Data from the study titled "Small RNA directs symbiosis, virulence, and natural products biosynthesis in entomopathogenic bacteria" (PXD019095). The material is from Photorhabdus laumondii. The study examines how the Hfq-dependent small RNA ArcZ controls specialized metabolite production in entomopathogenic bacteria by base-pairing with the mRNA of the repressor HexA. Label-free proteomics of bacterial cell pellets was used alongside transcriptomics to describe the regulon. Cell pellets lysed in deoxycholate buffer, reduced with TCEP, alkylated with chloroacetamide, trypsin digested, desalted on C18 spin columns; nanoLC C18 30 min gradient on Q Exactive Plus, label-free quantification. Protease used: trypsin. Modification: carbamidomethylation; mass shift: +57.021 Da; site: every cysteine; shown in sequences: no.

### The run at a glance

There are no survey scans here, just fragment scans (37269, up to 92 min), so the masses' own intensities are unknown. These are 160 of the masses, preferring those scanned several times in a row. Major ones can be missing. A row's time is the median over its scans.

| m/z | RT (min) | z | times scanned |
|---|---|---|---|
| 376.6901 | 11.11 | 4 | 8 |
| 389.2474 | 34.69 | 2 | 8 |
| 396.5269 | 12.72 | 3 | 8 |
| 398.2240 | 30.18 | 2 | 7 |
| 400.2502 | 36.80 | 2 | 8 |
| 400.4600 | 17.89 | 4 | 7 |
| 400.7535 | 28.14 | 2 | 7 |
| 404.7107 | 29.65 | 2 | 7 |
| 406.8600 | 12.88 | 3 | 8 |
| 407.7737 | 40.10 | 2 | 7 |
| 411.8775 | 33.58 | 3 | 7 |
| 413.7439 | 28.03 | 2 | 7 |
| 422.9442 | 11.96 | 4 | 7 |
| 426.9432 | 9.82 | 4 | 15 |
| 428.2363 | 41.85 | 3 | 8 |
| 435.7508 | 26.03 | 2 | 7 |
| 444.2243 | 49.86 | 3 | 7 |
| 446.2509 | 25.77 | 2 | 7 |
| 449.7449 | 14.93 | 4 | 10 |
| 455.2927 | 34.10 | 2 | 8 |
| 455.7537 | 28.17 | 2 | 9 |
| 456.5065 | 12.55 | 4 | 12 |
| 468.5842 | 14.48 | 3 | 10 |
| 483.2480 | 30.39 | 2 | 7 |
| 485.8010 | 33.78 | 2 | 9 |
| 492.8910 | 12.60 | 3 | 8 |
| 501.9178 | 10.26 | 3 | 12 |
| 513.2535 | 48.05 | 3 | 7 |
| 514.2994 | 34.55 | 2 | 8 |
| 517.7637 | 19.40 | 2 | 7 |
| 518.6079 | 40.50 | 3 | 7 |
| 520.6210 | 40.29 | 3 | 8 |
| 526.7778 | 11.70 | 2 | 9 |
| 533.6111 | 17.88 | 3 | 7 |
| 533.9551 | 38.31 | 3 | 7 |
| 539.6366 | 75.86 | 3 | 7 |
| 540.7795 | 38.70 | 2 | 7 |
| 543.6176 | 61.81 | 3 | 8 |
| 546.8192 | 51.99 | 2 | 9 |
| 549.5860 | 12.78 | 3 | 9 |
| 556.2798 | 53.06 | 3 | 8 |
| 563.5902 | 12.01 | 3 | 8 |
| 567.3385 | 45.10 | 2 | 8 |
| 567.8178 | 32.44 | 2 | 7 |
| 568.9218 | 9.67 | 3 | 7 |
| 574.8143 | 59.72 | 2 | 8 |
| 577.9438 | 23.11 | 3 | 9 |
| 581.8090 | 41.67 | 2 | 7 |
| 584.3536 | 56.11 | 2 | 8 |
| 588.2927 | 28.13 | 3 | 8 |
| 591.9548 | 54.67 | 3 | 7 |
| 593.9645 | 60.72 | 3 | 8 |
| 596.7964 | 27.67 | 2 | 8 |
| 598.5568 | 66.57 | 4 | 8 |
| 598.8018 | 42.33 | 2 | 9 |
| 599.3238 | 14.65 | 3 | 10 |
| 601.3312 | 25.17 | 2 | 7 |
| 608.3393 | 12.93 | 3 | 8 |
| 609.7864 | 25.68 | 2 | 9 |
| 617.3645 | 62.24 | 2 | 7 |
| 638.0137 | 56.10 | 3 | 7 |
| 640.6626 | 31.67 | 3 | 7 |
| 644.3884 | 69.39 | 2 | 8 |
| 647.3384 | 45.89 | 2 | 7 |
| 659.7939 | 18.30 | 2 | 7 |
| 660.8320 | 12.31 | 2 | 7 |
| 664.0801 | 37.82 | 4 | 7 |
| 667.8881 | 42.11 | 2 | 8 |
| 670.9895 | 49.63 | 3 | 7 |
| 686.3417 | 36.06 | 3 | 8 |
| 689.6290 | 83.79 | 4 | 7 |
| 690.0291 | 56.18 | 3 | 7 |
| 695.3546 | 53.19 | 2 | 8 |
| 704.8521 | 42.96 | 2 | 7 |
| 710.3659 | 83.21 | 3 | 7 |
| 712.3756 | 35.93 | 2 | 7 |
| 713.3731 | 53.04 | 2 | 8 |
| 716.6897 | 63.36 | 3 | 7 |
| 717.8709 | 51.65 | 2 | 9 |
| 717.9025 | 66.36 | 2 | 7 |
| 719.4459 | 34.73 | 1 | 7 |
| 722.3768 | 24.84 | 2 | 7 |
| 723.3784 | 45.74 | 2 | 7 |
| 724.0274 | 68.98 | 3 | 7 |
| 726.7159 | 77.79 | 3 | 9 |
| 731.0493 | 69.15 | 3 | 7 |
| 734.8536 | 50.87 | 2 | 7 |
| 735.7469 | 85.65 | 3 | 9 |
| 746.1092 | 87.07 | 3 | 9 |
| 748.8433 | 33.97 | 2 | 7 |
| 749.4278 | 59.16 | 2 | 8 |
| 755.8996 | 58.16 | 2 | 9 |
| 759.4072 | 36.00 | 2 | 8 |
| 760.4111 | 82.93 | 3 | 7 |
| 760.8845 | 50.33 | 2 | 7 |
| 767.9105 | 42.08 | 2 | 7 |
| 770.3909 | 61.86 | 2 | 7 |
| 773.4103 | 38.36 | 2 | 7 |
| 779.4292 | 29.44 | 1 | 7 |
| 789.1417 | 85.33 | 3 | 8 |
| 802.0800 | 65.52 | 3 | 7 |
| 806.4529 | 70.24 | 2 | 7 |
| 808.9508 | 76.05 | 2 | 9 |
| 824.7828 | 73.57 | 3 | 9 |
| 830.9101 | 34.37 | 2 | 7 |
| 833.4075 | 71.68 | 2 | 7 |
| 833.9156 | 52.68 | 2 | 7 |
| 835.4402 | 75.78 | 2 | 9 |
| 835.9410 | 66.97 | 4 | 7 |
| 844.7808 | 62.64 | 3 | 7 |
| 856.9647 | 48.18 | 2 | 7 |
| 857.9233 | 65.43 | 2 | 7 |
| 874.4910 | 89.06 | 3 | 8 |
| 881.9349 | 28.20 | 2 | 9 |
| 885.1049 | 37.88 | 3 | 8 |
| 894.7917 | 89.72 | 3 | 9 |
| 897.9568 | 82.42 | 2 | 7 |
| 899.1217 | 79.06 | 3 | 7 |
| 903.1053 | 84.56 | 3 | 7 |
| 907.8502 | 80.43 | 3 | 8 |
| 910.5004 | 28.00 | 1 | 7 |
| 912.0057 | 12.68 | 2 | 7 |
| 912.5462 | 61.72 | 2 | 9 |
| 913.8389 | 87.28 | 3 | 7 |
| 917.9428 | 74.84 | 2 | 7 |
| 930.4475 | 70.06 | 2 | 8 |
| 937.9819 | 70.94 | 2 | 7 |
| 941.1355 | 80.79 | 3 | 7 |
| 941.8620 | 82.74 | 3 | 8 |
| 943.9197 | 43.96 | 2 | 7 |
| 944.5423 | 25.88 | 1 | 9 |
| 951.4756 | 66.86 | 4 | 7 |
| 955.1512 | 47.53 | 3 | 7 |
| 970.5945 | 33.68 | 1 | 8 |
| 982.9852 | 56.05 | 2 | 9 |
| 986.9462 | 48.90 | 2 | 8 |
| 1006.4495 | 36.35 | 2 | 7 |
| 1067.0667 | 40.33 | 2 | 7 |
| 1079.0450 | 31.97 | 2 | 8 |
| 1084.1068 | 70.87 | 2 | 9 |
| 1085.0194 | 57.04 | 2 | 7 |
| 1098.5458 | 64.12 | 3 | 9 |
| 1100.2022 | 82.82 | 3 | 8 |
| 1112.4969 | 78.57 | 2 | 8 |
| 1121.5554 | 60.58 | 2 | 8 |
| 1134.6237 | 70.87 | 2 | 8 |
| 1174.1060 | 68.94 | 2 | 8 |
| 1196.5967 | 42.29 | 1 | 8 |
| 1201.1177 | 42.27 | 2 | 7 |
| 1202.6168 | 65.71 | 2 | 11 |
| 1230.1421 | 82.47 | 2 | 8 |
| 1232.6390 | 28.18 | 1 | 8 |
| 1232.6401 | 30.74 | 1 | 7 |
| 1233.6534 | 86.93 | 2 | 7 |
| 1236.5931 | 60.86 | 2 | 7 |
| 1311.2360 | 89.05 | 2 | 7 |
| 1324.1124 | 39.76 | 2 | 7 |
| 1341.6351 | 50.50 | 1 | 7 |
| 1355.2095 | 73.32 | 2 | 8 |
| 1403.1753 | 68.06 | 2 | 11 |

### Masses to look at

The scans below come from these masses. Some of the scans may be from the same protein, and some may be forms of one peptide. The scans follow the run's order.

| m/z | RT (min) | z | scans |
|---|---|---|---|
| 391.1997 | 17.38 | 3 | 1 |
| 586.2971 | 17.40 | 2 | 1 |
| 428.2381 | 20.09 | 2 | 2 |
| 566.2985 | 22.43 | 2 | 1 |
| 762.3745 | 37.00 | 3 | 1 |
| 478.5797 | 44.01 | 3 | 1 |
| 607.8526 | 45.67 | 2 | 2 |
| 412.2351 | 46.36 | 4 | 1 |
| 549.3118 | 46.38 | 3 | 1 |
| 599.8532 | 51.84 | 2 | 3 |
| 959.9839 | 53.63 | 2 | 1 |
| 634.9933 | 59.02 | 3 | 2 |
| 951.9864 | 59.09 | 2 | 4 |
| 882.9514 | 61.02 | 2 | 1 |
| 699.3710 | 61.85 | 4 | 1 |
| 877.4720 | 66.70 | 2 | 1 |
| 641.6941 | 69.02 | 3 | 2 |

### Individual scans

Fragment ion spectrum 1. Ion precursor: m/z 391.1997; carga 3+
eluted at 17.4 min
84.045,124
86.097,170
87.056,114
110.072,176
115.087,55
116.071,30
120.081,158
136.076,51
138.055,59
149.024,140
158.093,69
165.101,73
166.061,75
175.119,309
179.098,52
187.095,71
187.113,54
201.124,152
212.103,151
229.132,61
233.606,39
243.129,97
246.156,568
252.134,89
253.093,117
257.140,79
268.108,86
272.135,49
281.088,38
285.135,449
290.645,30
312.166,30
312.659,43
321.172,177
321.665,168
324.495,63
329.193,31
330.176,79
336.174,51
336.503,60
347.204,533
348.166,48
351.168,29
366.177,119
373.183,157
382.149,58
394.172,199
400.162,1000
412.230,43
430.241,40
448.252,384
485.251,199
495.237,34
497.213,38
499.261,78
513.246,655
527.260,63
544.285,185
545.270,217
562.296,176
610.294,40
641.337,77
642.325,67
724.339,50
Fragment annotation: 175.119 = y1 | 246.156 = y2 | 347.204 = y3 | 448.252 = y4 | 562.296 = y5 | 330.176 = y6²⁺ | 285.135 = b2 | 400.162 = b3 | 513.246 = b4 | 610.294 = b5 | 724.339 = b6 | 158.093 = y1-NH3 | 229.132 = y2-NH3 | 329.193 = y3-H2O | 165.101 = y3-H2O²⁺ | 430.241 = y4-H2O | 544.285 = y5-H2O | 545.270 = y5-NH3 | 641.337 = y6-H2O | 642.325 = y6-NH3 | 321.172 = y6-H2O²⁺ | 321.665 = y6-NH3²⁺ | 382.149 = b3-H2O | 495.237 = b4-H2O | 257.140 = a2 | 485.251 = a4 | 212.103 = internal-PN | 253.093 = internal-HD | 366.177 = internal-HDI | 86.097 = Imm-L/I | 87.056 = Imm-N | 110.072 = Imm-H | 120.081 = Imm-F
Leading candidate: FHDIPNTTAR
Confidence: 0.99

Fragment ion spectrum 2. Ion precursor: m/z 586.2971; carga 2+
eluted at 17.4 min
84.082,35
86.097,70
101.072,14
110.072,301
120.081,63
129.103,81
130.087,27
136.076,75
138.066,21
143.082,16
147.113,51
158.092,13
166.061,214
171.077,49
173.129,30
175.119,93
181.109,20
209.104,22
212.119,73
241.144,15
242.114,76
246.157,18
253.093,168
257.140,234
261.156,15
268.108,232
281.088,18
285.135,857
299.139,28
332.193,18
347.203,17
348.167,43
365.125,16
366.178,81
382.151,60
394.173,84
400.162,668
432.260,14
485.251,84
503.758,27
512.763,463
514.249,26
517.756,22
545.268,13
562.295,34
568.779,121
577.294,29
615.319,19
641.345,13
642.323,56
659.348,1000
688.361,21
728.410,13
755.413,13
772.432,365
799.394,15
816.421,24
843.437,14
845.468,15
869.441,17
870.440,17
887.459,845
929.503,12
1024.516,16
Same neutral mass as scan 1, at another charge and at about the same time. The peaks in common include that scan's b2, b3, y1, y2, y3 and y5.
Fragment annotation: 175.119 = y1 | 246.157 = y2 | 347.203 = y3 | 562.295 = y5 | 659.348 = y6 | 772.432 = y7 | 887.459 = y8 | 1024.516 = y9 | 512.763 = y9²⁺ | 285.135 = b2 | 400.162 = b3 | 158.092 = y1-NH3 | 545.268 = y5-NH3 | 642.323 = y6-NH3 | 755.413 = y7-NH3 | 869.441 = y8-H2O | 870.440 = y8-NH3 | 503.758 = y9-H2O²⁺ | 382.151 = b3-H2O | 257.140 = a2 | 577.294 = precursor-H2O²⁺ | 253.093 = internal-HD | 366.178 = internal-HDI | 86.097 = Imm-L/I | 110.072 = Imm-H | 120.081 = Imm-F
Leading candidate: FHDIPNTTAR
Confidence: 0.99

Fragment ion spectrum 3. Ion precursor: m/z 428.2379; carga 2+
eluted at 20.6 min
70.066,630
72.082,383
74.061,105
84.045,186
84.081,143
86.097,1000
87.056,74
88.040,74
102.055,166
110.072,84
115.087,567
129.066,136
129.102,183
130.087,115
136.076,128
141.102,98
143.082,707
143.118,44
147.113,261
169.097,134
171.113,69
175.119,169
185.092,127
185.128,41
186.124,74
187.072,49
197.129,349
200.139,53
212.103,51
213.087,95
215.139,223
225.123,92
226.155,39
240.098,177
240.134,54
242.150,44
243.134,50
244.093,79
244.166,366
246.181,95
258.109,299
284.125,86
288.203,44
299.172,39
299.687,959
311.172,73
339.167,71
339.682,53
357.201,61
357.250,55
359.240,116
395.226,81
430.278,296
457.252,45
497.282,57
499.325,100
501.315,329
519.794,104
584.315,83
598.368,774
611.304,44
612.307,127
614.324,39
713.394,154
Fragment annotation: 175.119 = y1 | 288.203 = y2 | 359.240 = y3 | 430.278 = y4 | 501.315 = y5 | 598.368 = y6 | 299.687 = y6²⁺ | 713.394 = y7 | 357.201 = y7²⁺ | 143.082 = b2 | 258.109 = b3 | 240.098 = b3-H2O | 115.087 = a2 | 141.102 = internal-PA-CO | 169.097 = internal-PA | 185.092 = internal-DP-CO | 185.128 = internal-AL | 187.072 = internal-AD | 213.087 = internal-DP | 240.134 = internal-PAA | 284.125 = internal-ADP | 311.172 = internal-PAAA | 70.066 = Imm-P | 86.097 = Imm-L/I | 88.040 = Imm-D
Leading candidate: AADPAAALR
Confidence: 0.99

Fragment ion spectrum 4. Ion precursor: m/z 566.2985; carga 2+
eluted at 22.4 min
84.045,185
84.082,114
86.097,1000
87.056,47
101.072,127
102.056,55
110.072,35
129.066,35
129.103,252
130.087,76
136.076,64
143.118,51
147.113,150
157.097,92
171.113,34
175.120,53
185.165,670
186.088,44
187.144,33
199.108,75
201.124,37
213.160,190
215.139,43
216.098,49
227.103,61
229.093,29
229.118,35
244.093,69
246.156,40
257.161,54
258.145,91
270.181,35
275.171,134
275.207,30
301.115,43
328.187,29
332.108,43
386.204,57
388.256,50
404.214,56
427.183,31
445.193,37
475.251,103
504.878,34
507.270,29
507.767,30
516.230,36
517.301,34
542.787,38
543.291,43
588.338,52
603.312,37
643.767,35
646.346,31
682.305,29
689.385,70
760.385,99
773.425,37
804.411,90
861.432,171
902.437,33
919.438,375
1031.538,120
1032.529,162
Fragment annotation: 147.113 = y1 | 275.171 = y2 | 404.214 = y3 | 475.251 = y4 | 588.338 = y5 | 689.385 = y6 | 804.411 = y7 | 919.438 = y8 | 1032.529 = y9 | 213.160 = b2 | 328.187 = b3 | 129.103 = y1-H2O | 130.087 = y1-NH3 | 257.161 = y2-H2O | 258.145 = y2-NH3 | 386.204 = y3-H2O | 185.165 = a2 | 187.144 = internal-TL-CO | 201.124 = internal-LD-CO | 215.139 = internal-TL | 229.118 = internal-LD | 332.108 = internal-DDT | 445.193 = internal-LDDT | 84.045 = Imm-E-H2O | 84.082 = Imm-K-NH3 | 86.097 = Imm-L/I | 101.072 = Imm-Q | 102.056 = Imm-E
Leading candidate: VLDDTLAEQK
Confidence: 0.99

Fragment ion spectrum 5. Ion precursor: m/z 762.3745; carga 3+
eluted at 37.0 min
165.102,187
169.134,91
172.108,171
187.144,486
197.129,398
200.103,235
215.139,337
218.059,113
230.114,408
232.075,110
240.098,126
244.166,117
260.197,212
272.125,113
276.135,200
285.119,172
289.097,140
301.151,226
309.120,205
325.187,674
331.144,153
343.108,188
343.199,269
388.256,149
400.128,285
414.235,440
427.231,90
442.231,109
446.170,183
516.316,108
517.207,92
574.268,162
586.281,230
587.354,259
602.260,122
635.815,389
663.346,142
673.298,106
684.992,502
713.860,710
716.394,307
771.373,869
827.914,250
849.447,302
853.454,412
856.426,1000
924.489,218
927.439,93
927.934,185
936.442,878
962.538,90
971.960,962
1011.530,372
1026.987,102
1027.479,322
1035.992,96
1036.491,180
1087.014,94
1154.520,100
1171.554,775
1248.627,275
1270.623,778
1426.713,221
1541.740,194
Fragment annotation: 260.197 = y2 | 388.256 = y3 | 516.316 = y4 | 587.354 = y5 | 716.394 = y6 | 853.454 = y7 | 427.231 = y7²⁺ | 924.489 = y8 | 1011.530 = y9 | 1171.554 = y10 | 586.281 = y10²⁺ | 1270.623 = y11 | 635.815 = y11²⁺ | 1426.713 = y13 | 713.860 = y13²⁺ | 1541.740 = y14 | 771.373 = y14²⁺ | 827.914 = y15²⁺ | 856.426 = y16²⁺ | 936.442 = y17²⁺ | 971.960 = y18²⁺ | 1035.992 = y19²⁺ | 215.139 = b2 | 343.199 = b3 | 414.235 = b4 | 574.268 = b5 | 1154.520 = y10-NH3 | 927.439 = y17-H2O²⁺ | 927.934 = y17-NH3²⁺ | 1026.987 = y19-H2O²⁺ | 1027.479 = y19-NH3²⁺ | 197.129 = b2-H2O | 325.187 = b3-H2O | 187.144 = a2 | 172.108 = internal-QA-CO | 200.103 = internal-QA | 218.059 = internal-CG | 230.114 = internal-TQ | 232.075 = internal-AC | 272.125 = internal-DGV | 289.097 = internal-ACG | 301.151 = internal-TQA | 331.144 = internal-CGL | 446.170 = internal-CGLD | 1036.491 = y19²⁺+i
Leading candidate: LTQACGLDGVVCSAHEAQQLK
Confidence: 0.99
Likely interfering peptide: FQGNDISVSGQFPK/2 at m/z 762.38, with 244.166 = y2 | 276.135 = b2 | 663.346 = y6 | 849.447 = y8 | 962.538 = y9 | 1248.627 = y12

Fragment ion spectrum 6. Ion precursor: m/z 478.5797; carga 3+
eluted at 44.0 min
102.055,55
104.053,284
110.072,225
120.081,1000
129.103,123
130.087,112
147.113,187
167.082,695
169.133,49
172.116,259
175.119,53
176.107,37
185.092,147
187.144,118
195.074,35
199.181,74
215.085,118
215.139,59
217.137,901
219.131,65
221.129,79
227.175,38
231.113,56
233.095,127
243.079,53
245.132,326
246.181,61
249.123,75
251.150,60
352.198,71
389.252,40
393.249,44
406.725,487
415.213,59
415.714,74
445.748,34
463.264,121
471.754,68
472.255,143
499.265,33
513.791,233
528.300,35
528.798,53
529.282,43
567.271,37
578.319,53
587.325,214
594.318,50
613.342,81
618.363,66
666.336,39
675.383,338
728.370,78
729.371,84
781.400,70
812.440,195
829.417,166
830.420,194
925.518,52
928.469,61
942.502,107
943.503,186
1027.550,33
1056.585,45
Fragment annotation: 147.113 = y1 | 246.181 = y2 | 393.249 = y3 | 618.363 = y5 | 675.383 = y6 | 812.440 = y7 | 406.725 = y7²⁺ | 925.518 = y8 | 463.264 = y8²⁺ | 513.791 = y9²⁺ | 587.325 = y10²⁺ | 129.103 = y1-H2O | 130.087 = y1-NH3 | 578.319 = y10-H2O²⁺ | 243.079 = b2-H2O | 102.055 = a1 | 233.095 = a2 | 187.144 = internal-TL-CO | 215.139 = internal-TL | 221.129 = internal-FT-CO | 231.113 = internal-FT-H2O | 249.123 = internal-FT | 251.150 = internal-LH | 352.198 = internal-TLH | 472.255 = internal-PQFV | 499.265 = internal-FTLH | 104.053 = Imm-M | 110.072 = Imm-H | 120.081 = Imm-F
Leading candidate: EMFTLHGPQFVK
Confidence: 0.99
Likely interfering peptide: MIMLLTDSHTIR/3 at m/z 477.59, with 175.119 = y1 | 245.132 = b2 | 389.252 = y3 | 613.342 = y5 | 728.370 = y6 | 829.417 = y7 | 942.502 = y8

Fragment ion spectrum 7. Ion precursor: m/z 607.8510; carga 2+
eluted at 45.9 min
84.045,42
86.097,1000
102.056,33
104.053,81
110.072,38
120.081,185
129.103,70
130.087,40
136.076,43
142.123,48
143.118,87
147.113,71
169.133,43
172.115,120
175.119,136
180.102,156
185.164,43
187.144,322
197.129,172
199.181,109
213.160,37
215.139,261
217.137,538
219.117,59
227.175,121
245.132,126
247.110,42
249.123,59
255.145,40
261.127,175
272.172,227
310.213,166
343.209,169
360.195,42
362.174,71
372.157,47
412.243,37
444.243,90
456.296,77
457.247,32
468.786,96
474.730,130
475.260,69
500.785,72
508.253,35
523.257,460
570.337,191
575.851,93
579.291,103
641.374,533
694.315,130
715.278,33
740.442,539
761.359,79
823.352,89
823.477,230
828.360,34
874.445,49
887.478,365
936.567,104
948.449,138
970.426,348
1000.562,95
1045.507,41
Fragment annotation: 175.119 = y1 | 272.172 = y2 | 343.209 = y3 | 456.296 = y4 | 570.337 = y5 | 641.374 = y6 | 740.442 = y7 | 887.478 = y8 | 444.243 = y8²⁺ | 1000.562 = y9 | 500.785 = y9²⁺ | 215.139 = b2 | 475.260 = b4 | 255.145 = y2-NH3 | 823.477 = y8-CH4SO | 412.243 = y8-CH4SO²⁺ | 936.567 = y9-CH4SO | 468.786 = y9-CH4SO²⁺ | 197.129 = b2-H2O | 310.213 = b3-H2O | 457.247 = b4-H2O | 187.144 = a2 | 575.851 = precursor-CH4SO²⁺ | 219.117 = internal-M(ox)V-CO | 247.110 = internal-M(ox)V | 261.127 = internal-IM(ox) | 360.195 = internal-IM(ox)V | 362.174 = internal-TIM(ox) | 86.097 = Imm-L/I | 104.053 = Imm-M
Leading candidate: LTIM(ox)VANLAPR
Confidence: 0.99

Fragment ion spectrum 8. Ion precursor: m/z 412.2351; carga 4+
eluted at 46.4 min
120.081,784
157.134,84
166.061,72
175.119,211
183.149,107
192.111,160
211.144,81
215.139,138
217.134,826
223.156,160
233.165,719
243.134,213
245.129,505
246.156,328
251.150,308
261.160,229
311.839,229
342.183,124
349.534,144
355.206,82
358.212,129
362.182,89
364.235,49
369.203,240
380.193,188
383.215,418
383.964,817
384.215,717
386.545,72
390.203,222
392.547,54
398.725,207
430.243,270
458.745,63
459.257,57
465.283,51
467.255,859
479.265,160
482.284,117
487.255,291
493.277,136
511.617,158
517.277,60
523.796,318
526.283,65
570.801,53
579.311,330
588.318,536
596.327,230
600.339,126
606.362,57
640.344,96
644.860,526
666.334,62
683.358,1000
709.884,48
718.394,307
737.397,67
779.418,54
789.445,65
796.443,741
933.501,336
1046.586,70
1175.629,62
Fragment annotation: 175.119 = y1 | 246.156 = y2 | 383.215 = y3 | 192.111 = y3²⁺ | 482.284 = y4 | 596.327 = y5 | 683.358 = y6 | 342.183 = y6²⁺ | 796.443 = y7 | 398.725 = y7²⁺ | 933.501 = y8 | 467.255 = y8²⁺ | 311.839 = y8³⁺ | 1046.586 = y9 | 523.796 = y9²⁺ | 349.534 = y9³⁺ | 1175.629 = y10 | 588.318 = y10²⁺ | 392.547 = y10³⁺ | 644.860 = y11²⁺ | 430.243 = y11³⁺ | 718.394 = y12²⁺ | 479.265 = y12³⁺ | 511.617 = y13³⁺ | 383.964 = y13⁴⁺ | 211.144 = b2 | 358.212 = b3 | 600.339 = b5 | 666.334 = y6-NH3 | 779.418 = y7-NH3 | 458.745 = y8-NH3²⁺ | 709.884 = y12-NH3²⁺ | 183.149 = a2 | 215.139 = internal-IE-CO | 217.134 = internal-PF-CO | 223.156 = internal-IH-CO | 233.165 = internal-FI-CO | 243.134 = internal-IE | 245.129 = internal-PF | 251.150 = internal-IH | 261.160 = internal-FI | 362.182 = internal-EIH-H2O | 364.235 = internal-IHL | 380.193 = internal-EIH | 390.203 = internal-FIE | 487.255 = internal-PFIE | 493.277 = internal-IEIH | 737.397 = internal-PFIEIH | 120.081 = Imm-F | 384.215 = y13⁴⁺+i
Leading candidate: IPFIEIHLSNVHAR
Confidence: 0.99

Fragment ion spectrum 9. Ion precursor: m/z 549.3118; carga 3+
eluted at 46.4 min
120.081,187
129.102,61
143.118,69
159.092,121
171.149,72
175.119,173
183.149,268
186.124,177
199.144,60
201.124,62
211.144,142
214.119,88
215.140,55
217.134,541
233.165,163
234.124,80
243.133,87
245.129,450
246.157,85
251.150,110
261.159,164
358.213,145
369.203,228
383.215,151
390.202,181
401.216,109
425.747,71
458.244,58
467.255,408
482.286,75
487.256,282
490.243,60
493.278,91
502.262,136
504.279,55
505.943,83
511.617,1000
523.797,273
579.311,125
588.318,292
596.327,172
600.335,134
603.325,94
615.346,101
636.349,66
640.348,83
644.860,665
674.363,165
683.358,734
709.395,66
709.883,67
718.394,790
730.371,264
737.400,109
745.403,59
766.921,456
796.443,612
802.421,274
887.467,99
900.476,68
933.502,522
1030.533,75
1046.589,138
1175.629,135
The same neutral mass as scan 8, in a different charge state and at about the same time. The peaks in common include scan 8's y8²⁺, y9, y9²⁺, y10, y10²⁺, y11²⁺, y12²⁺ and y13³⁺.
Fragment annotation: 175.119 = y1 | 246.157 = y2 | 383.215 = y3 | 482.286 = y4 | 596.327 = y5 | 683.358 = y6 | 796.443 = y7 | 933.502 = y8 | 467.255 = y8²⁺ | 1046.589 = y9 | 523.797 = y9²⁺ | 1175.629 = y10 | 588.318 = y10²⁺ | 644.860 = y11²⁺ | 718.394 = y12²⁺ | 766.921 = y13²⁺ | 511.617 = y13³⁺ | 211.144 = b2 | 358.213 = b3 | 600.335 = b5 | 425.747 = b7²⁺ | 636.349 = y11-NH3²⁺ | 709.395 = y12-H2O²⁺ | 709.883 = y12-NH3²⁺ | 183.149 = a2 | 186.124 = internal-NV-CO | 201.124 = internal-LS | 214.119 = internal-NV | 215.140 = internal-IE-CO | 217.134 = internal-PF-CO | 233.165 = internal-FI-CO | 243.133 = internal-IE | 245.129 = internal-PF | 251.150 = internal-IH | 261.159 = internal-FI | 390.202 = internal-FIE | 487.256 = internal-PFIE | 493.278 = internal-IEIH | 737.400 = internal-PFIEIH | 120.081 = Imm-F
Leading candidate: IPFIEIHLSNVHAR
Confidence: 0.99
Likely interfering peptide: RFDALAAGIDITPER/3 at m/z 548.96, with 401.216 = y3 | 490.243 = b4 | 502.262 = y4 | 603.325 = b5 | 615.346 = y5 | 674.363 = b6 | 730.371 = y6 | 745.403 = b7 | 802.421 = b8 | 900.476 = y8 | 1030.533 = b10

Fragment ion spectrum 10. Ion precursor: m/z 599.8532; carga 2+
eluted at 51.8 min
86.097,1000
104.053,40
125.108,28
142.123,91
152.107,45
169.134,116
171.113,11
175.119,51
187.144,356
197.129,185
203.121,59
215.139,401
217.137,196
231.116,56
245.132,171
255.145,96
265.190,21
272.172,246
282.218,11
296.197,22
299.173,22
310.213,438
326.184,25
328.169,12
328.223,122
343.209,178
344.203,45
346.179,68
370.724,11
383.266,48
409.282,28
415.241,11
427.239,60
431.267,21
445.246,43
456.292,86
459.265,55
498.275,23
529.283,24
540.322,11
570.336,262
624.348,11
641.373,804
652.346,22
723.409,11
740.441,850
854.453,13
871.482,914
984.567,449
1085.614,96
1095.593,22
Relative to scan 7, this peptide measures about 16.00 Da lighter. The peaks in common include scan 7's b2, y1, y2, y3, y4, y5, y6 and y7. Shifted by that mass: scan 7's b4 to 459.265, y8 to 871.482, y9 to 984.567.
Fragment annotation: 175.119 = y1 | 272.172 = y2 | 343.209 = y3 | 456.292 = y4 | 570.336 = y5 | 641.373 = y6 | 740.441 = y7 | 370.724 = y7²⁺ | 871.482 = y8 | 984.567 = y9 | 1085.614 = y10 | 215.139 = b2 | 328.223 = b3 | 459.265 = b4 | 255.145 = y2-NH3 | 326.184 = y3-NH3 | 624.348 = y6-NH3 | 723.409 = y7-NH3 | 854.453 = y8-NH3 | 197.129 = b2-H2O | 310.213 = b3-H2O | 540.322 = b5-H2O | 187.144 = a2 | 431.267 = a4 | 171.113 = internal-VA | 203.121 = internal-MV-CO | 217.137 = internal-IM-CO | 231.116 = internal-MV | 245.132 = internal-IM | 299.173 = internal-ANL | 328.169 = internal-TIM-H2O | 344.203 = internal-IMV | 346.179 = internal-TIM | 415.241 = internal-IMVA | 445.246 = internal-TIMV | 86.097 = Imm-L/I | 104.053 = Imm-M
Leading candidate: LTIMVANLAPR
Confidence: 0.99

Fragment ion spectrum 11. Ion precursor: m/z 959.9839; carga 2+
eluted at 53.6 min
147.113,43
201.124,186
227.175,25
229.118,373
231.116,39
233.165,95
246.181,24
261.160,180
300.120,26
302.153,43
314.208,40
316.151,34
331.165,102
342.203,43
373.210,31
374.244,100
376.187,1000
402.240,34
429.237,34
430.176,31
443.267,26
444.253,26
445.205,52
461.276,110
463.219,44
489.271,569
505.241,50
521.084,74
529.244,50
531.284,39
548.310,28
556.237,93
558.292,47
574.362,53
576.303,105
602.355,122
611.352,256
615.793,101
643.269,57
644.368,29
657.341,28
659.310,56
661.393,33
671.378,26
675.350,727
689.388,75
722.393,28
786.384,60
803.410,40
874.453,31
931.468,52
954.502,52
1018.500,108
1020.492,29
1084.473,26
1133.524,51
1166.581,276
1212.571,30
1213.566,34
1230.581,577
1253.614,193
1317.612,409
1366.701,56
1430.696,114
Fragment annotation: 147.113 = y1 | 246.181 = y2 | 374.244 = y3 | 675.350 = y6 | 803.410 = y7 | 874.453 = y8 | 931.468 = y9 | 1018.500 = y10 | 1133.524 = y11 | 1230.581 = y12 | 615.793 = y12²⁺ | 1317.612 = y13 | 659.310 = y13²⁺ | 1430.696 = y14 | 229.118 = b2 | 376.187 = b3 | 489.271 = b4 | 602.355 = b5 | 689.388 = b6 | 611.352 = y6-CH4SO | 786.384 = y7-NH3 | 954.502 = y10-CH4SO | 1166.581 = y12-CH4SO | 1212.571 = y12-H2O | 1253.614 = y13-CH4SO | 1366.701 = y14-CH4SO | 671.378 = b6-H2O | 201.124 = a2 | 461.276 = a4 | 574.362 = a5 | 661.393 = a6 | 227.175 = internal-LL | 233.165 = internal-IF-CO | 261.160 = internal-IF | 300.120 = internal-SPD | 314.208 = internal-LLS | 430.176 = internal-QPGM(ox) | 529.244 = internal-PGM(ox)QV | 556.237 = internal-PDSGAQ | 1213.566 = y12-H2O+i
Leading candidate: DIFLLSPDSGAQPGM(ox)QVK
Confidence: 0.98

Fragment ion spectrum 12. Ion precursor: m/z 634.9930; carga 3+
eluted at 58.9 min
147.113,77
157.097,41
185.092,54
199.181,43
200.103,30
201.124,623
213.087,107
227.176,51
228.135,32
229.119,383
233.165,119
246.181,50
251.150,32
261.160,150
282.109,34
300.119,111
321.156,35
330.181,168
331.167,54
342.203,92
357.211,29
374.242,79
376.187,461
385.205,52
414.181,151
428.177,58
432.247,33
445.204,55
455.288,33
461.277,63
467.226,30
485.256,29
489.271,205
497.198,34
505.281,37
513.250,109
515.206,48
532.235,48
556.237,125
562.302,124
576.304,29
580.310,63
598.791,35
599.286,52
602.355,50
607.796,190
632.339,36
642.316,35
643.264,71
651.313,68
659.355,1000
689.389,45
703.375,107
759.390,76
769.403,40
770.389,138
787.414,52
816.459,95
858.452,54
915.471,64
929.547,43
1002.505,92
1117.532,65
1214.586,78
Compared with scan 11, the neutral mass is about 16.00 Da lighter. The peaks in common include scan 11's b2, b3, b4, b5, b6, y1, y2 and y3. Moved by the same mass: scan 11's y6 to 659.355, y7 to 787.414, y8 to 858.452, y9 to 915.471, y10 to 1002.505.
Fragment annotation: 147.113 = y1 | 246.181 = y2 | 374.242 = y3 | 505.281 = y4 | 562.302 = y5 | 659.355 = y6 | 330.181 = y6²⁺ | 787.414 = y7 | 858.452 = y8 | 915.471 = y9 | 1002.505 = y10 | 1117.532 = y11 | 1214.586 = y12 | 607.796 = y12²⁺ | 651.313 = y13²⁺ | 229.119 = b2 | 376.187 = b3 | 489.271 = b4 | 602.355 = b5 | 689.389 = b6 | 357.211 = y3-NH3 | 770.389 = y7-NH3 | 598.791 = y12-H2O²⁺ | 599.286 = y12-NH3²⁺ | 201.124 = a2 | 461.277 = a4 | 157.097 = internal-SP-CO | 185.092 = internal-SP | 199.181 = internal-LL-CO | 200.103 = internal-AQ | 213.087 = internal-PD | 227.176 = internal-LL | 228.135 = internal-QV | 233.165 = internal-IF-CO | 261.160 = internal-IF | 282.109 = internal-SPD-H2O | 300.119 = internal-SPD | 414.181 = internal-QPGM | 428.177 = internal-PDSGA | 513.250 = internal-PGMQV | 556.237 = internal-PDSGAQ
Leading candidate: DIFLLSPDSGAQPGMQVK
Confidence: 0.99
Likely interfering peptide: HLSELLNMSDVVSLHVPETPSTK/4 at m/z 634.08, with 251.150 = b2 | 432.247 = y4 | 467.226 = b4 | 580.310 = b5 | 759.390 = y7

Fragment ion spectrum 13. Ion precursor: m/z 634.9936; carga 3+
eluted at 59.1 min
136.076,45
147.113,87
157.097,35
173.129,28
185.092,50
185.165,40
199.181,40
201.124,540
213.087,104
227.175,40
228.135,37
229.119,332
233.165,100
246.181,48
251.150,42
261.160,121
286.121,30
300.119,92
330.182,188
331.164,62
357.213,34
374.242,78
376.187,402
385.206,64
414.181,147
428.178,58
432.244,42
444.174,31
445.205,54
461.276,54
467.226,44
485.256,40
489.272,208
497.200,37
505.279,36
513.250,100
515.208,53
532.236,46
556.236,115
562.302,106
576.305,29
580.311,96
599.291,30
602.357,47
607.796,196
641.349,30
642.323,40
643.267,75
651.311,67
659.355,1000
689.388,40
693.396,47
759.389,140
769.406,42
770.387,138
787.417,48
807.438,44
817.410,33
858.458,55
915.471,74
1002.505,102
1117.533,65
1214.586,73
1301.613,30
The same precursor as scan 12 and at about the same time. The peaks in common include that scan's y7, y8, y9, y10, y11, y12, y12²⁺ and y13²⁺.
Fragment annotation: 147.113 = y1 | 246.181 = y2 | 374.242 = y3 | 505.279 = y4 | 562.302 = y5 | 659.355 = y6 | 330.182 = y6²⁺ | 787.417 = y7 | 858.458 = y8 | 915.471 = y9 | 1002.505 = y10 | 1117.533 = y11 | 1214.586 = y12 | 607.796 = y12²⁺ | 1301.613 = y13 | 651.311 = y13²⁺ | 229.119 = b2 | 376.187 = b3 | 489.272 = b4 | 602.357 = b5 | 689.388 = b6 | 357.213 = y3-NH3 | 642.323 = y6-NH3 | 770.387 = y7-NH3 | 201.124 = a2 | 461.276 = a4 | 157.097 = internal-SP-CO | 185.092 = internal-SP | 199.181 = internal-LL-CO | 213.087 = internal-PD | 227.175 = internal-LL | 228.135 = internal-QV | 233.165 = internal-IF-CO | 261.160 = internal-IF | 286.121 = internal-PGM | 300.119 = internal-SPD | 414.181 = internal-QPGM | 428.178 = internal-PDSGA | 513.250 = internal-PGMQV | 556.236 = internal-PDSGAQ
Leading candidate: DIFLLSPDSGAQPGMQVK
Confidence: 0.99
Likely interfering peptide: HLSELLNMSDVVSLHVPETPSTK/4 at m/z 634.08, with 251.150 = b2 | 432.244 = y4 | 467.226 = b4 | 580.311 = b5 | 693.396 = b6 | 759.389 = y7 | 807.438 = b7

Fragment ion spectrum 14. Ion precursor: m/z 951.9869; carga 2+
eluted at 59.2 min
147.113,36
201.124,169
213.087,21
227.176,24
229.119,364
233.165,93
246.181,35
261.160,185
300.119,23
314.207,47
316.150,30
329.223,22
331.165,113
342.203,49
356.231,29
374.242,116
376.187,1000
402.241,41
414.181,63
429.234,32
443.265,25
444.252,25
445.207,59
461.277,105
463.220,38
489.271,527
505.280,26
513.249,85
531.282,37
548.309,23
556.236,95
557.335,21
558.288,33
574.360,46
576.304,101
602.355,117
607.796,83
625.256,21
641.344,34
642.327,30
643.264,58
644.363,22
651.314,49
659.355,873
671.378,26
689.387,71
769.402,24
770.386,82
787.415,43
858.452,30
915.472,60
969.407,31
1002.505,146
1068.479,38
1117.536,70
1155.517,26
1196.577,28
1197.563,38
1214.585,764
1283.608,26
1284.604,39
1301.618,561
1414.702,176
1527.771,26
The same neutral mass as scan 13, in a different charge state and at about the same time. The peaks in common include that scan's y8, y9, y10, y11, y12, y12²⁺, y13 and y13²⁺.
Fragment annotation: 147.113 = y1 | 246.181 = y2 | 374.242 = y3 | 505.280 = y4 | 659.355 = y6 | 787.415 = y7 | 858.452 = y8 | 915.472 = y9 | 1002.505 = y10 | 1117.536 = y11 | 1214.585 = y12 | 607.796 = y12²⁺ | 1301.618 = y13 | 651.314 = y13²⁺ | 1414.702 = y14 | 229.119 = b2 | 376.187 = b3 | 489.271 = b4 | 602.355 = b5 | 689.387 = b6 | 356.231 = y3-H2O | 642.327 = y6-NH3 | 770.386 = y7-NH3 | 1196.577 = y12-H2O | 1197.563 = y12-NH3 | 1283.608 = y13-H2O | 671.378 = b6-H2O | 201.124 = a2 | 461.277 = a4 | 574.360 = a5 | 213.087 = internal-PD | 227.176 = internal-LL | 233.165 = internal-IF-CO | 261.160 = internal-IF | 300.119 = internal-SPD | 314.207 = internal-LLS | 414.181 = internal-QPGM | 513.249 = internal-PGMQV | 556.236 = internal-PDSGAQ | 1284.604 = y13-H2O+i
Leading candidate: DIFLLSPDSGAQPGMQVK
Confidence: 0.99

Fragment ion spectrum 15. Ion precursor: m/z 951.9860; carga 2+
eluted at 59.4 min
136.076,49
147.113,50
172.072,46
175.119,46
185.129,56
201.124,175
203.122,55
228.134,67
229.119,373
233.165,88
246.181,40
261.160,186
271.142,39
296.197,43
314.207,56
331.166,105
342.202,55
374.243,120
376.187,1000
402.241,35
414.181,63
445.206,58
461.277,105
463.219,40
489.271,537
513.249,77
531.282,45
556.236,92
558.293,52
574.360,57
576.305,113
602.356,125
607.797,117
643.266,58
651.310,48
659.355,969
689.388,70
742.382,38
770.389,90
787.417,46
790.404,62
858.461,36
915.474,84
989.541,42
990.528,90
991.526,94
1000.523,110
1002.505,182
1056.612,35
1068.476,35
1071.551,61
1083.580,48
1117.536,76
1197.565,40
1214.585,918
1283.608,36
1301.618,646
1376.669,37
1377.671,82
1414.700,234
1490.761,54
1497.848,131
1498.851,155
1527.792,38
Same neutral mass as scan 12, in a different charge state and at about the same time. The peaks in common include that scan's y6, y7, y9, y10, y11, y12, y12²⁺ and y13²⁺.
Fragment annotation: 147.113 = y1 | 246.181 = y2 | 374.243 = y3 | 659.355 = y6 | 787.417 = y7 | 915.474 = y9 | 1002.505 = y10 | 1117.536 = y11 | 1214.585 = y12 | 607.797 = y12²⁺ | 1301.618 = y13 | 651.310 = y13²⁺ | 1414.700 = y14 | 1527.792 = y15 | 229.119 = b2 | 376.187 = b3 | 489.271 = b4 | 602.356 = b5 | 689.388 = b6 | 770.389 = y7-NH3 | 1197.565 = y12-NH3 | 1283.608 = y13-H2O | 201.124 = a2 | 461.277 = a4 | 574.360 = a5 | 228.134 = internal-QV | 233.165 = internal-IF-CO | 261.160 = internal-IF | 296.197 = internal-LLS-H2O | 314.207 = internal-LLS | 414.181 = internal-QPGM | 513.249 = internal-PGMQV | 556.236 = internal-PDSGAQ
Leading candidate: DIFLLSPDSGAQPGMQVK
Confidence: 0.99

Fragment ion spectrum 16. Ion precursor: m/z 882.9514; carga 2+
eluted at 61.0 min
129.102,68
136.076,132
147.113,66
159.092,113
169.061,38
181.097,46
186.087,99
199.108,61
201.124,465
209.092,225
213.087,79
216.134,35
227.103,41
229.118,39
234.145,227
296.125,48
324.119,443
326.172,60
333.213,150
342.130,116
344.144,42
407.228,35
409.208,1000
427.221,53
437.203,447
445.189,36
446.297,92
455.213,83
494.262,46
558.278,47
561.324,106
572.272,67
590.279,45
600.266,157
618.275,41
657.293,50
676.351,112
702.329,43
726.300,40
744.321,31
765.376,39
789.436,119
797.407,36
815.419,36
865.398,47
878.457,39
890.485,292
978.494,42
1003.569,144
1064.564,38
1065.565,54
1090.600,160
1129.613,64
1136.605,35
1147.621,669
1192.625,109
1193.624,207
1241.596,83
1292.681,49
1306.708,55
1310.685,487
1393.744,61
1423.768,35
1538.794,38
Fragment annotation: 147.113 = y1 | 234.145 = y2 | 333.213 = y3 | 446.297 = y4 | 561.324 = y5 | 676.351 = y6 | 789.436 = y7 | 890.485 = y8 | 1003.569 = y9 | 1090.600 = y10 | 1147.621 = y11 | 1310.685 = y12 | 1423.768 = y13 | 1538.794 = y14 | 227.103 = b2 | 342.130 = b3 | 455.213 = b4 | 618.275 = b5 | 129.102 = y1-H2O | 216.134 = y2-H2O | 1129.613 = y11-H2O | 1292.681 = y12-H2O | 209.092 = b2-H2O | 324.119 = b3-H2O | 437.203 = b4-H2O | 600.266 = b5-H2O | 657.293 = b6-H2O | 744.321 = b7-H2O | 199.108 = a2 | 427.221 = a4 | 590.279 = a5 | 201.124 = internal-SL | 213.087 = internal-PD | 229.118 = internal-DI | 326.172 = internal-PDI | 344.144 = internal-LDD | 445.189 = internal-TLDD | 136.076 = Imm-Y
Leading candidate: EPDIYGSLTLDDIVSK
Confidence: 0.99

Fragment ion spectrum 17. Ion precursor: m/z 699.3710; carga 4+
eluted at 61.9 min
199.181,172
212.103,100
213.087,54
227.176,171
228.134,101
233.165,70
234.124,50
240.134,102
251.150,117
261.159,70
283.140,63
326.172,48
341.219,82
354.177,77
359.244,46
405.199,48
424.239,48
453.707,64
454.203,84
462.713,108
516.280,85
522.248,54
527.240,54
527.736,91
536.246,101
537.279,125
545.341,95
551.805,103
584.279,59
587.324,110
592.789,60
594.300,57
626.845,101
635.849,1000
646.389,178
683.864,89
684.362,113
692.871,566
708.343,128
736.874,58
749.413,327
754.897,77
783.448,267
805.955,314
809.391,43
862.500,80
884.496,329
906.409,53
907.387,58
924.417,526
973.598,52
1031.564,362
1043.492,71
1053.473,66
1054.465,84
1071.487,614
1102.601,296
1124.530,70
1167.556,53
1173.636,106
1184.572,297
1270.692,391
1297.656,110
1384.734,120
Fragment annotation: 359.244 = y3 | 545.341 = y5 | 646.389 = y6 | 783.448 = y7 | 884.496 = y8 | 1031.564 = y9 | 1102.601 = y10 | 551.805 = y10²⁺ | 1173.636 = y11 | 587.324 = y11²⁺ | 1270.692 = y12 | 635.849 = y12²⁺ | 424.239 = y12³⁺ | 1384.734 = y13 | 692.871 = y13²⁺ | 749.413 = y14²⁺ | 805.955 = y15²⁺ | 862.500 = y16²⁺ | 251.150 = b2 | 537.279 = b5 | 594.300 = b6 | 708.343 = b7 | 809.391 = b8 | 405.199 = b8²⁺ | 924.417 = b9 | 462.713 = b9²⁺ | 1071.487 = b10 | 536.246 = b10²⁺ | 1184.572 = b11 | 592.789 = b11²⁺ | 1297.656 = b12 | 626.845 = y12-H2O²⁺ | 683.864 = y13-H2O²⁺ | 684.362 = y13-NH3²⁺ | 906.409 = b9-H2O | 907.387 = b9-NH3 | 453.707 = b9-H2O²⁺ | 454.203 = b9-NH3²⁺ | 1053.473 = b10-H2O | 1054.465 = b10-NH3 | 527.240 = b10-H2O²⁺ | 527.736 = b10-NH3²⁺ | 584.279 = b11-NH3²⁺ | 1043.492 = a10 | 199.181 = internal-IL-CO | 212.103 = internal-NP | 227.176 = internal-IL | 228.134 = internal-IN | 233.165 = internal-FI-CO | 240.134 = internal-PAA | 261.159 = internal-FI | 283.140 = internal-NPA | 341.219 = internal-LIN | 354.177 = internal-NPAA
Leading candidate: IHSAQGNTDFILINPAAFTHTSVALR
Confidence: 0.99

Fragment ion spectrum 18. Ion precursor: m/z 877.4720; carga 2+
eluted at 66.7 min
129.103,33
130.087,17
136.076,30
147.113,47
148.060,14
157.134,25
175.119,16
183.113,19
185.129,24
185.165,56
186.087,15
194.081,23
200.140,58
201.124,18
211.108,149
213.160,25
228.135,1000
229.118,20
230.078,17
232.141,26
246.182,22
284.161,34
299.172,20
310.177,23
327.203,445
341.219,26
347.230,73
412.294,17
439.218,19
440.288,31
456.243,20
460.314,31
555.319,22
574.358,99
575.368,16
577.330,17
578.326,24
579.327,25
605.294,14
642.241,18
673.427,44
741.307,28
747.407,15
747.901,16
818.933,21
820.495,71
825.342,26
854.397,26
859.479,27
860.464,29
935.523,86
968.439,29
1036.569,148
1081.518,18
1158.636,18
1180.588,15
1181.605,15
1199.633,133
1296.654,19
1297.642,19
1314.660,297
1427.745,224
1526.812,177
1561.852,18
Fragment annotation: 147.113 = y1 | 246.182 = y2 | 347.230 = y3 | 460.314 = y4 | 574.358 = y5 | 673.427 = y6 | 820.495 = y7 | 935.523 = y8 | 1036.569 = y9 | 1199.633 = y10 | 1314.660 = y11 | 1427.745 = y12 | 1526.812 = y13 | 228.135 = b2 | 327.203 = b3 | 440.288 = b4 | 555.319 = b5 | 1081.518 = b9 | 1180.588 = b10 | 129.103 = y1-H2O | 130.087 = y1-NH3 | 1296.654 = y11-H2O | 1297.642 = y11-NH3 | 818.933 = y14-H2O²⁺ | 211.108 = b2-NH3 | 310.177 = b3-NH3 | 200.140 = a2 | 412.294 = a4 | 183.113 = internal-TV-H2O | 185.165 = internal-VI-CO | 201.124 = internal-TV | 213.160 = internal-VI | 229.118 = internal-ID | 341.219 = internal-QVI | 456.243 = internal-QVID | 136.076 = Imm-Y | 575.368 = y5+i | 1181.605 = b10+i
Leading candidate: VQVIDYTDFVNLTVK
Confidence: 0.99

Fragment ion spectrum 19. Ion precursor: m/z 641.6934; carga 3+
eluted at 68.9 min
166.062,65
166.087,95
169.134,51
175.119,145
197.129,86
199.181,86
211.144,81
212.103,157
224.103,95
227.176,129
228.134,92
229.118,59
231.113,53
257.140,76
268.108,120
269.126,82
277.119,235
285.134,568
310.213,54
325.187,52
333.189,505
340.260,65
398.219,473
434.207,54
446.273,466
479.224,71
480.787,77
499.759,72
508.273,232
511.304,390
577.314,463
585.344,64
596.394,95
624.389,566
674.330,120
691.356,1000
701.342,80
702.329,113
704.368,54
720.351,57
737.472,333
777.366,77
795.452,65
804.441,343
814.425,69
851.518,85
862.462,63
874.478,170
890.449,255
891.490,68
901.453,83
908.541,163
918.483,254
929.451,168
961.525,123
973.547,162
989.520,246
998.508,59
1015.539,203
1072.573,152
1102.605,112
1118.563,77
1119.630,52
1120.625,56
Fragment annotation: 175.119 = y1 | 333.189 = y3 | 446.273 = y4 | 577.314 = y5 | 691.356 = y6 | 804.441 = y7 | 918.483 = y8 | 1015.539 = y9 | 508.273 = y9²⁺ | 285.134 = b2 | 398.219 = b3 | 511.304 = b4 | 624.389 = b5 | 737.472 = b6 | 851.518 = b7 | 908.541 = b8 | 1119.630 = b10 | 674.330 = y6-NH3 | 901.453 = y8-NH3 | 998.508 = y9-NH3 | 499.759 = y9-NH3²⁺ | 1102.605 = b10-NH3 | 257.140 = a2 | 596.394 = a5 | 199.181 = internal-IL-CO | 212.103 = internal-PN | 227.176 = internal-IL | 228.134 = internal-LN | 269.126 = internal-NGP | 325.187 = internal-PNL | 340.260 = internal-ILL | 1120.625 = b10+i
Leading candidate: FHILLLNGPNLNMLGTR
Confidence: 0.99
Likely interfering peptide: LPVVGLITEWR/2 at m/z 641.88, with 211.144 = b2 | 310.213 = b3 | 704.368 = y5 | 874.478 = y7 | 973.547 = y8

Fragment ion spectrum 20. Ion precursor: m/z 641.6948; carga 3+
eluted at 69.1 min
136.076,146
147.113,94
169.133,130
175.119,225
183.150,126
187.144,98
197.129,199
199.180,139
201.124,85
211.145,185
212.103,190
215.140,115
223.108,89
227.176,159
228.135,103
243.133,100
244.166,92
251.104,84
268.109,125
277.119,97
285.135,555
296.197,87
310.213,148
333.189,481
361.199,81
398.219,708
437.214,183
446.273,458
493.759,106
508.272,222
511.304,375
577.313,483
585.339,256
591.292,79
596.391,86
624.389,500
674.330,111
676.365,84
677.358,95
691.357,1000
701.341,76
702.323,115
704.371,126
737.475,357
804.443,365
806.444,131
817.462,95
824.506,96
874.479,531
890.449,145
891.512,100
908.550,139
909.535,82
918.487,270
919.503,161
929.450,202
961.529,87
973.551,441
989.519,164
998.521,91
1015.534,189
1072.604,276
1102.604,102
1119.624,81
The same precursor as scan 19 and at about the same time. The peaks in common include scan 19's y3, y4, y5, y6, y7, y8, y9 and y9²⁺.
Fragment annotation: 175.119 = y1 | 333.189 = y3 | 446.273 = y4 | 577.313 = y5 | 691.357 = y6 | 804.443 = y7 | 918.487 = y8 | 1015.534 = y9 | 508.272 = y9²⁺ | 285.135 = b2 | 398.219 = b3 | 511.304 = b4 | 624.389 = b5 | 737.475 = b6 | 1119.624 = b10 | 674.330 = y6-NH3 | 891.512 = b8-NH3 | 1102.604 = b10-NH3 | 596.391 = a5 | 199.180 = internal-IL-CO | 212.103 = internal-PN | 227.176 = internal-IL | 228.135 = internal-LN | 919.503 = y8+i
Leading candidate: FHILLLNGPNLNMLGTR
Confidence: 0.99
Likely interfering peptide: LPVVGLITEWR/2 at m/z 641.88, with 211.145 = b2 | 310.213 = b3 | 361.199 = y2 | 591.292 = y4 | 704.371 = y5 | 817.462 = y6 | 874.479 = y7 | 973.551 = y8 | 1072.604 = y9

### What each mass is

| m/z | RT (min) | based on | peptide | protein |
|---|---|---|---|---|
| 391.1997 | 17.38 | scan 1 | FHDIPNTTAR | pyrF |
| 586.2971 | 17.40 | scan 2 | FHDIPNTTAR | pyrF |
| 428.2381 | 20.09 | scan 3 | AADPAAALR | pyrF |
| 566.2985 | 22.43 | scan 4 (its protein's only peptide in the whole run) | VLDDTLAEQK | Glutathione S-transferase (A0A6L9JEL4) (rests on one peptide) |
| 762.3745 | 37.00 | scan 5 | LTQACGLDGVVCSAHEAQQLK | pyrF |
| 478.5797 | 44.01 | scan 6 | EMFTLHGPQFVK | pyrF |
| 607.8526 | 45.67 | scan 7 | LTIM(ox)VANLAPR | metG |
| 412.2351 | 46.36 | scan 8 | IPFIEIHLSNVHAR | aroQ |
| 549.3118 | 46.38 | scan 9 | IPFIEIHLSNVHAR | aroQ |
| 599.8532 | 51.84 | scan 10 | LTIMVANLAPR | metG |
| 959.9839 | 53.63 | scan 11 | DIFLLSPDSGAQPGM(ox)QVK | metG |
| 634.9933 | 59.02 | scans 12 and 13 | DIFLLSPDSGAQPGMQVK | metG |
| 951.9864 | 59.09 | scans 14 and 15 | DIFLLSPDSGAQPGMQVK | metG |
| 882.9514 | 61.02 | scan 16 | EPDIYGSLTLDDIVSK | aroQ |
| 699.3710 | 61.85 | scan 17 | IHSAQGNTDFILINPAAFTHTSVALR | aroQ |
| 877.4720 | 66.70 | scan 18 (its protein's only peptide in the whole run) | VQVIDYTDFVNLTVK | tusB (rests on one peptide) |
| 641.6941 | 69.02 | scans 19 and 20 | FHILLLNGPNLNMLGTR | aroQ |

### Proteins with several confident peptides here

- Scans 1, 2, 3, 5 and 6: 4 peptides of Orotidine 5'-phosphate decarboxylase (pyrF, Q7N4C1). These scans cover residues 48-59, 74-83, 157-177 and 227-235 of its 248 residues.
- Scans 7, 10, 11, 12, 13, 14 and 15: 2 peptides of Methionine--tRNA ligase (metG, Q7N6J6). These scans cover residues 628-638 and 658-675 of its 675 residues.
- Scans 8, 9, 16, 17, 19 and 20: 4 peptides of 3-dehydroquinate dehydratase (aroQ, Q7N030). These scans cover residues 5-37, 64-89 and 97-110 of its 150 residues.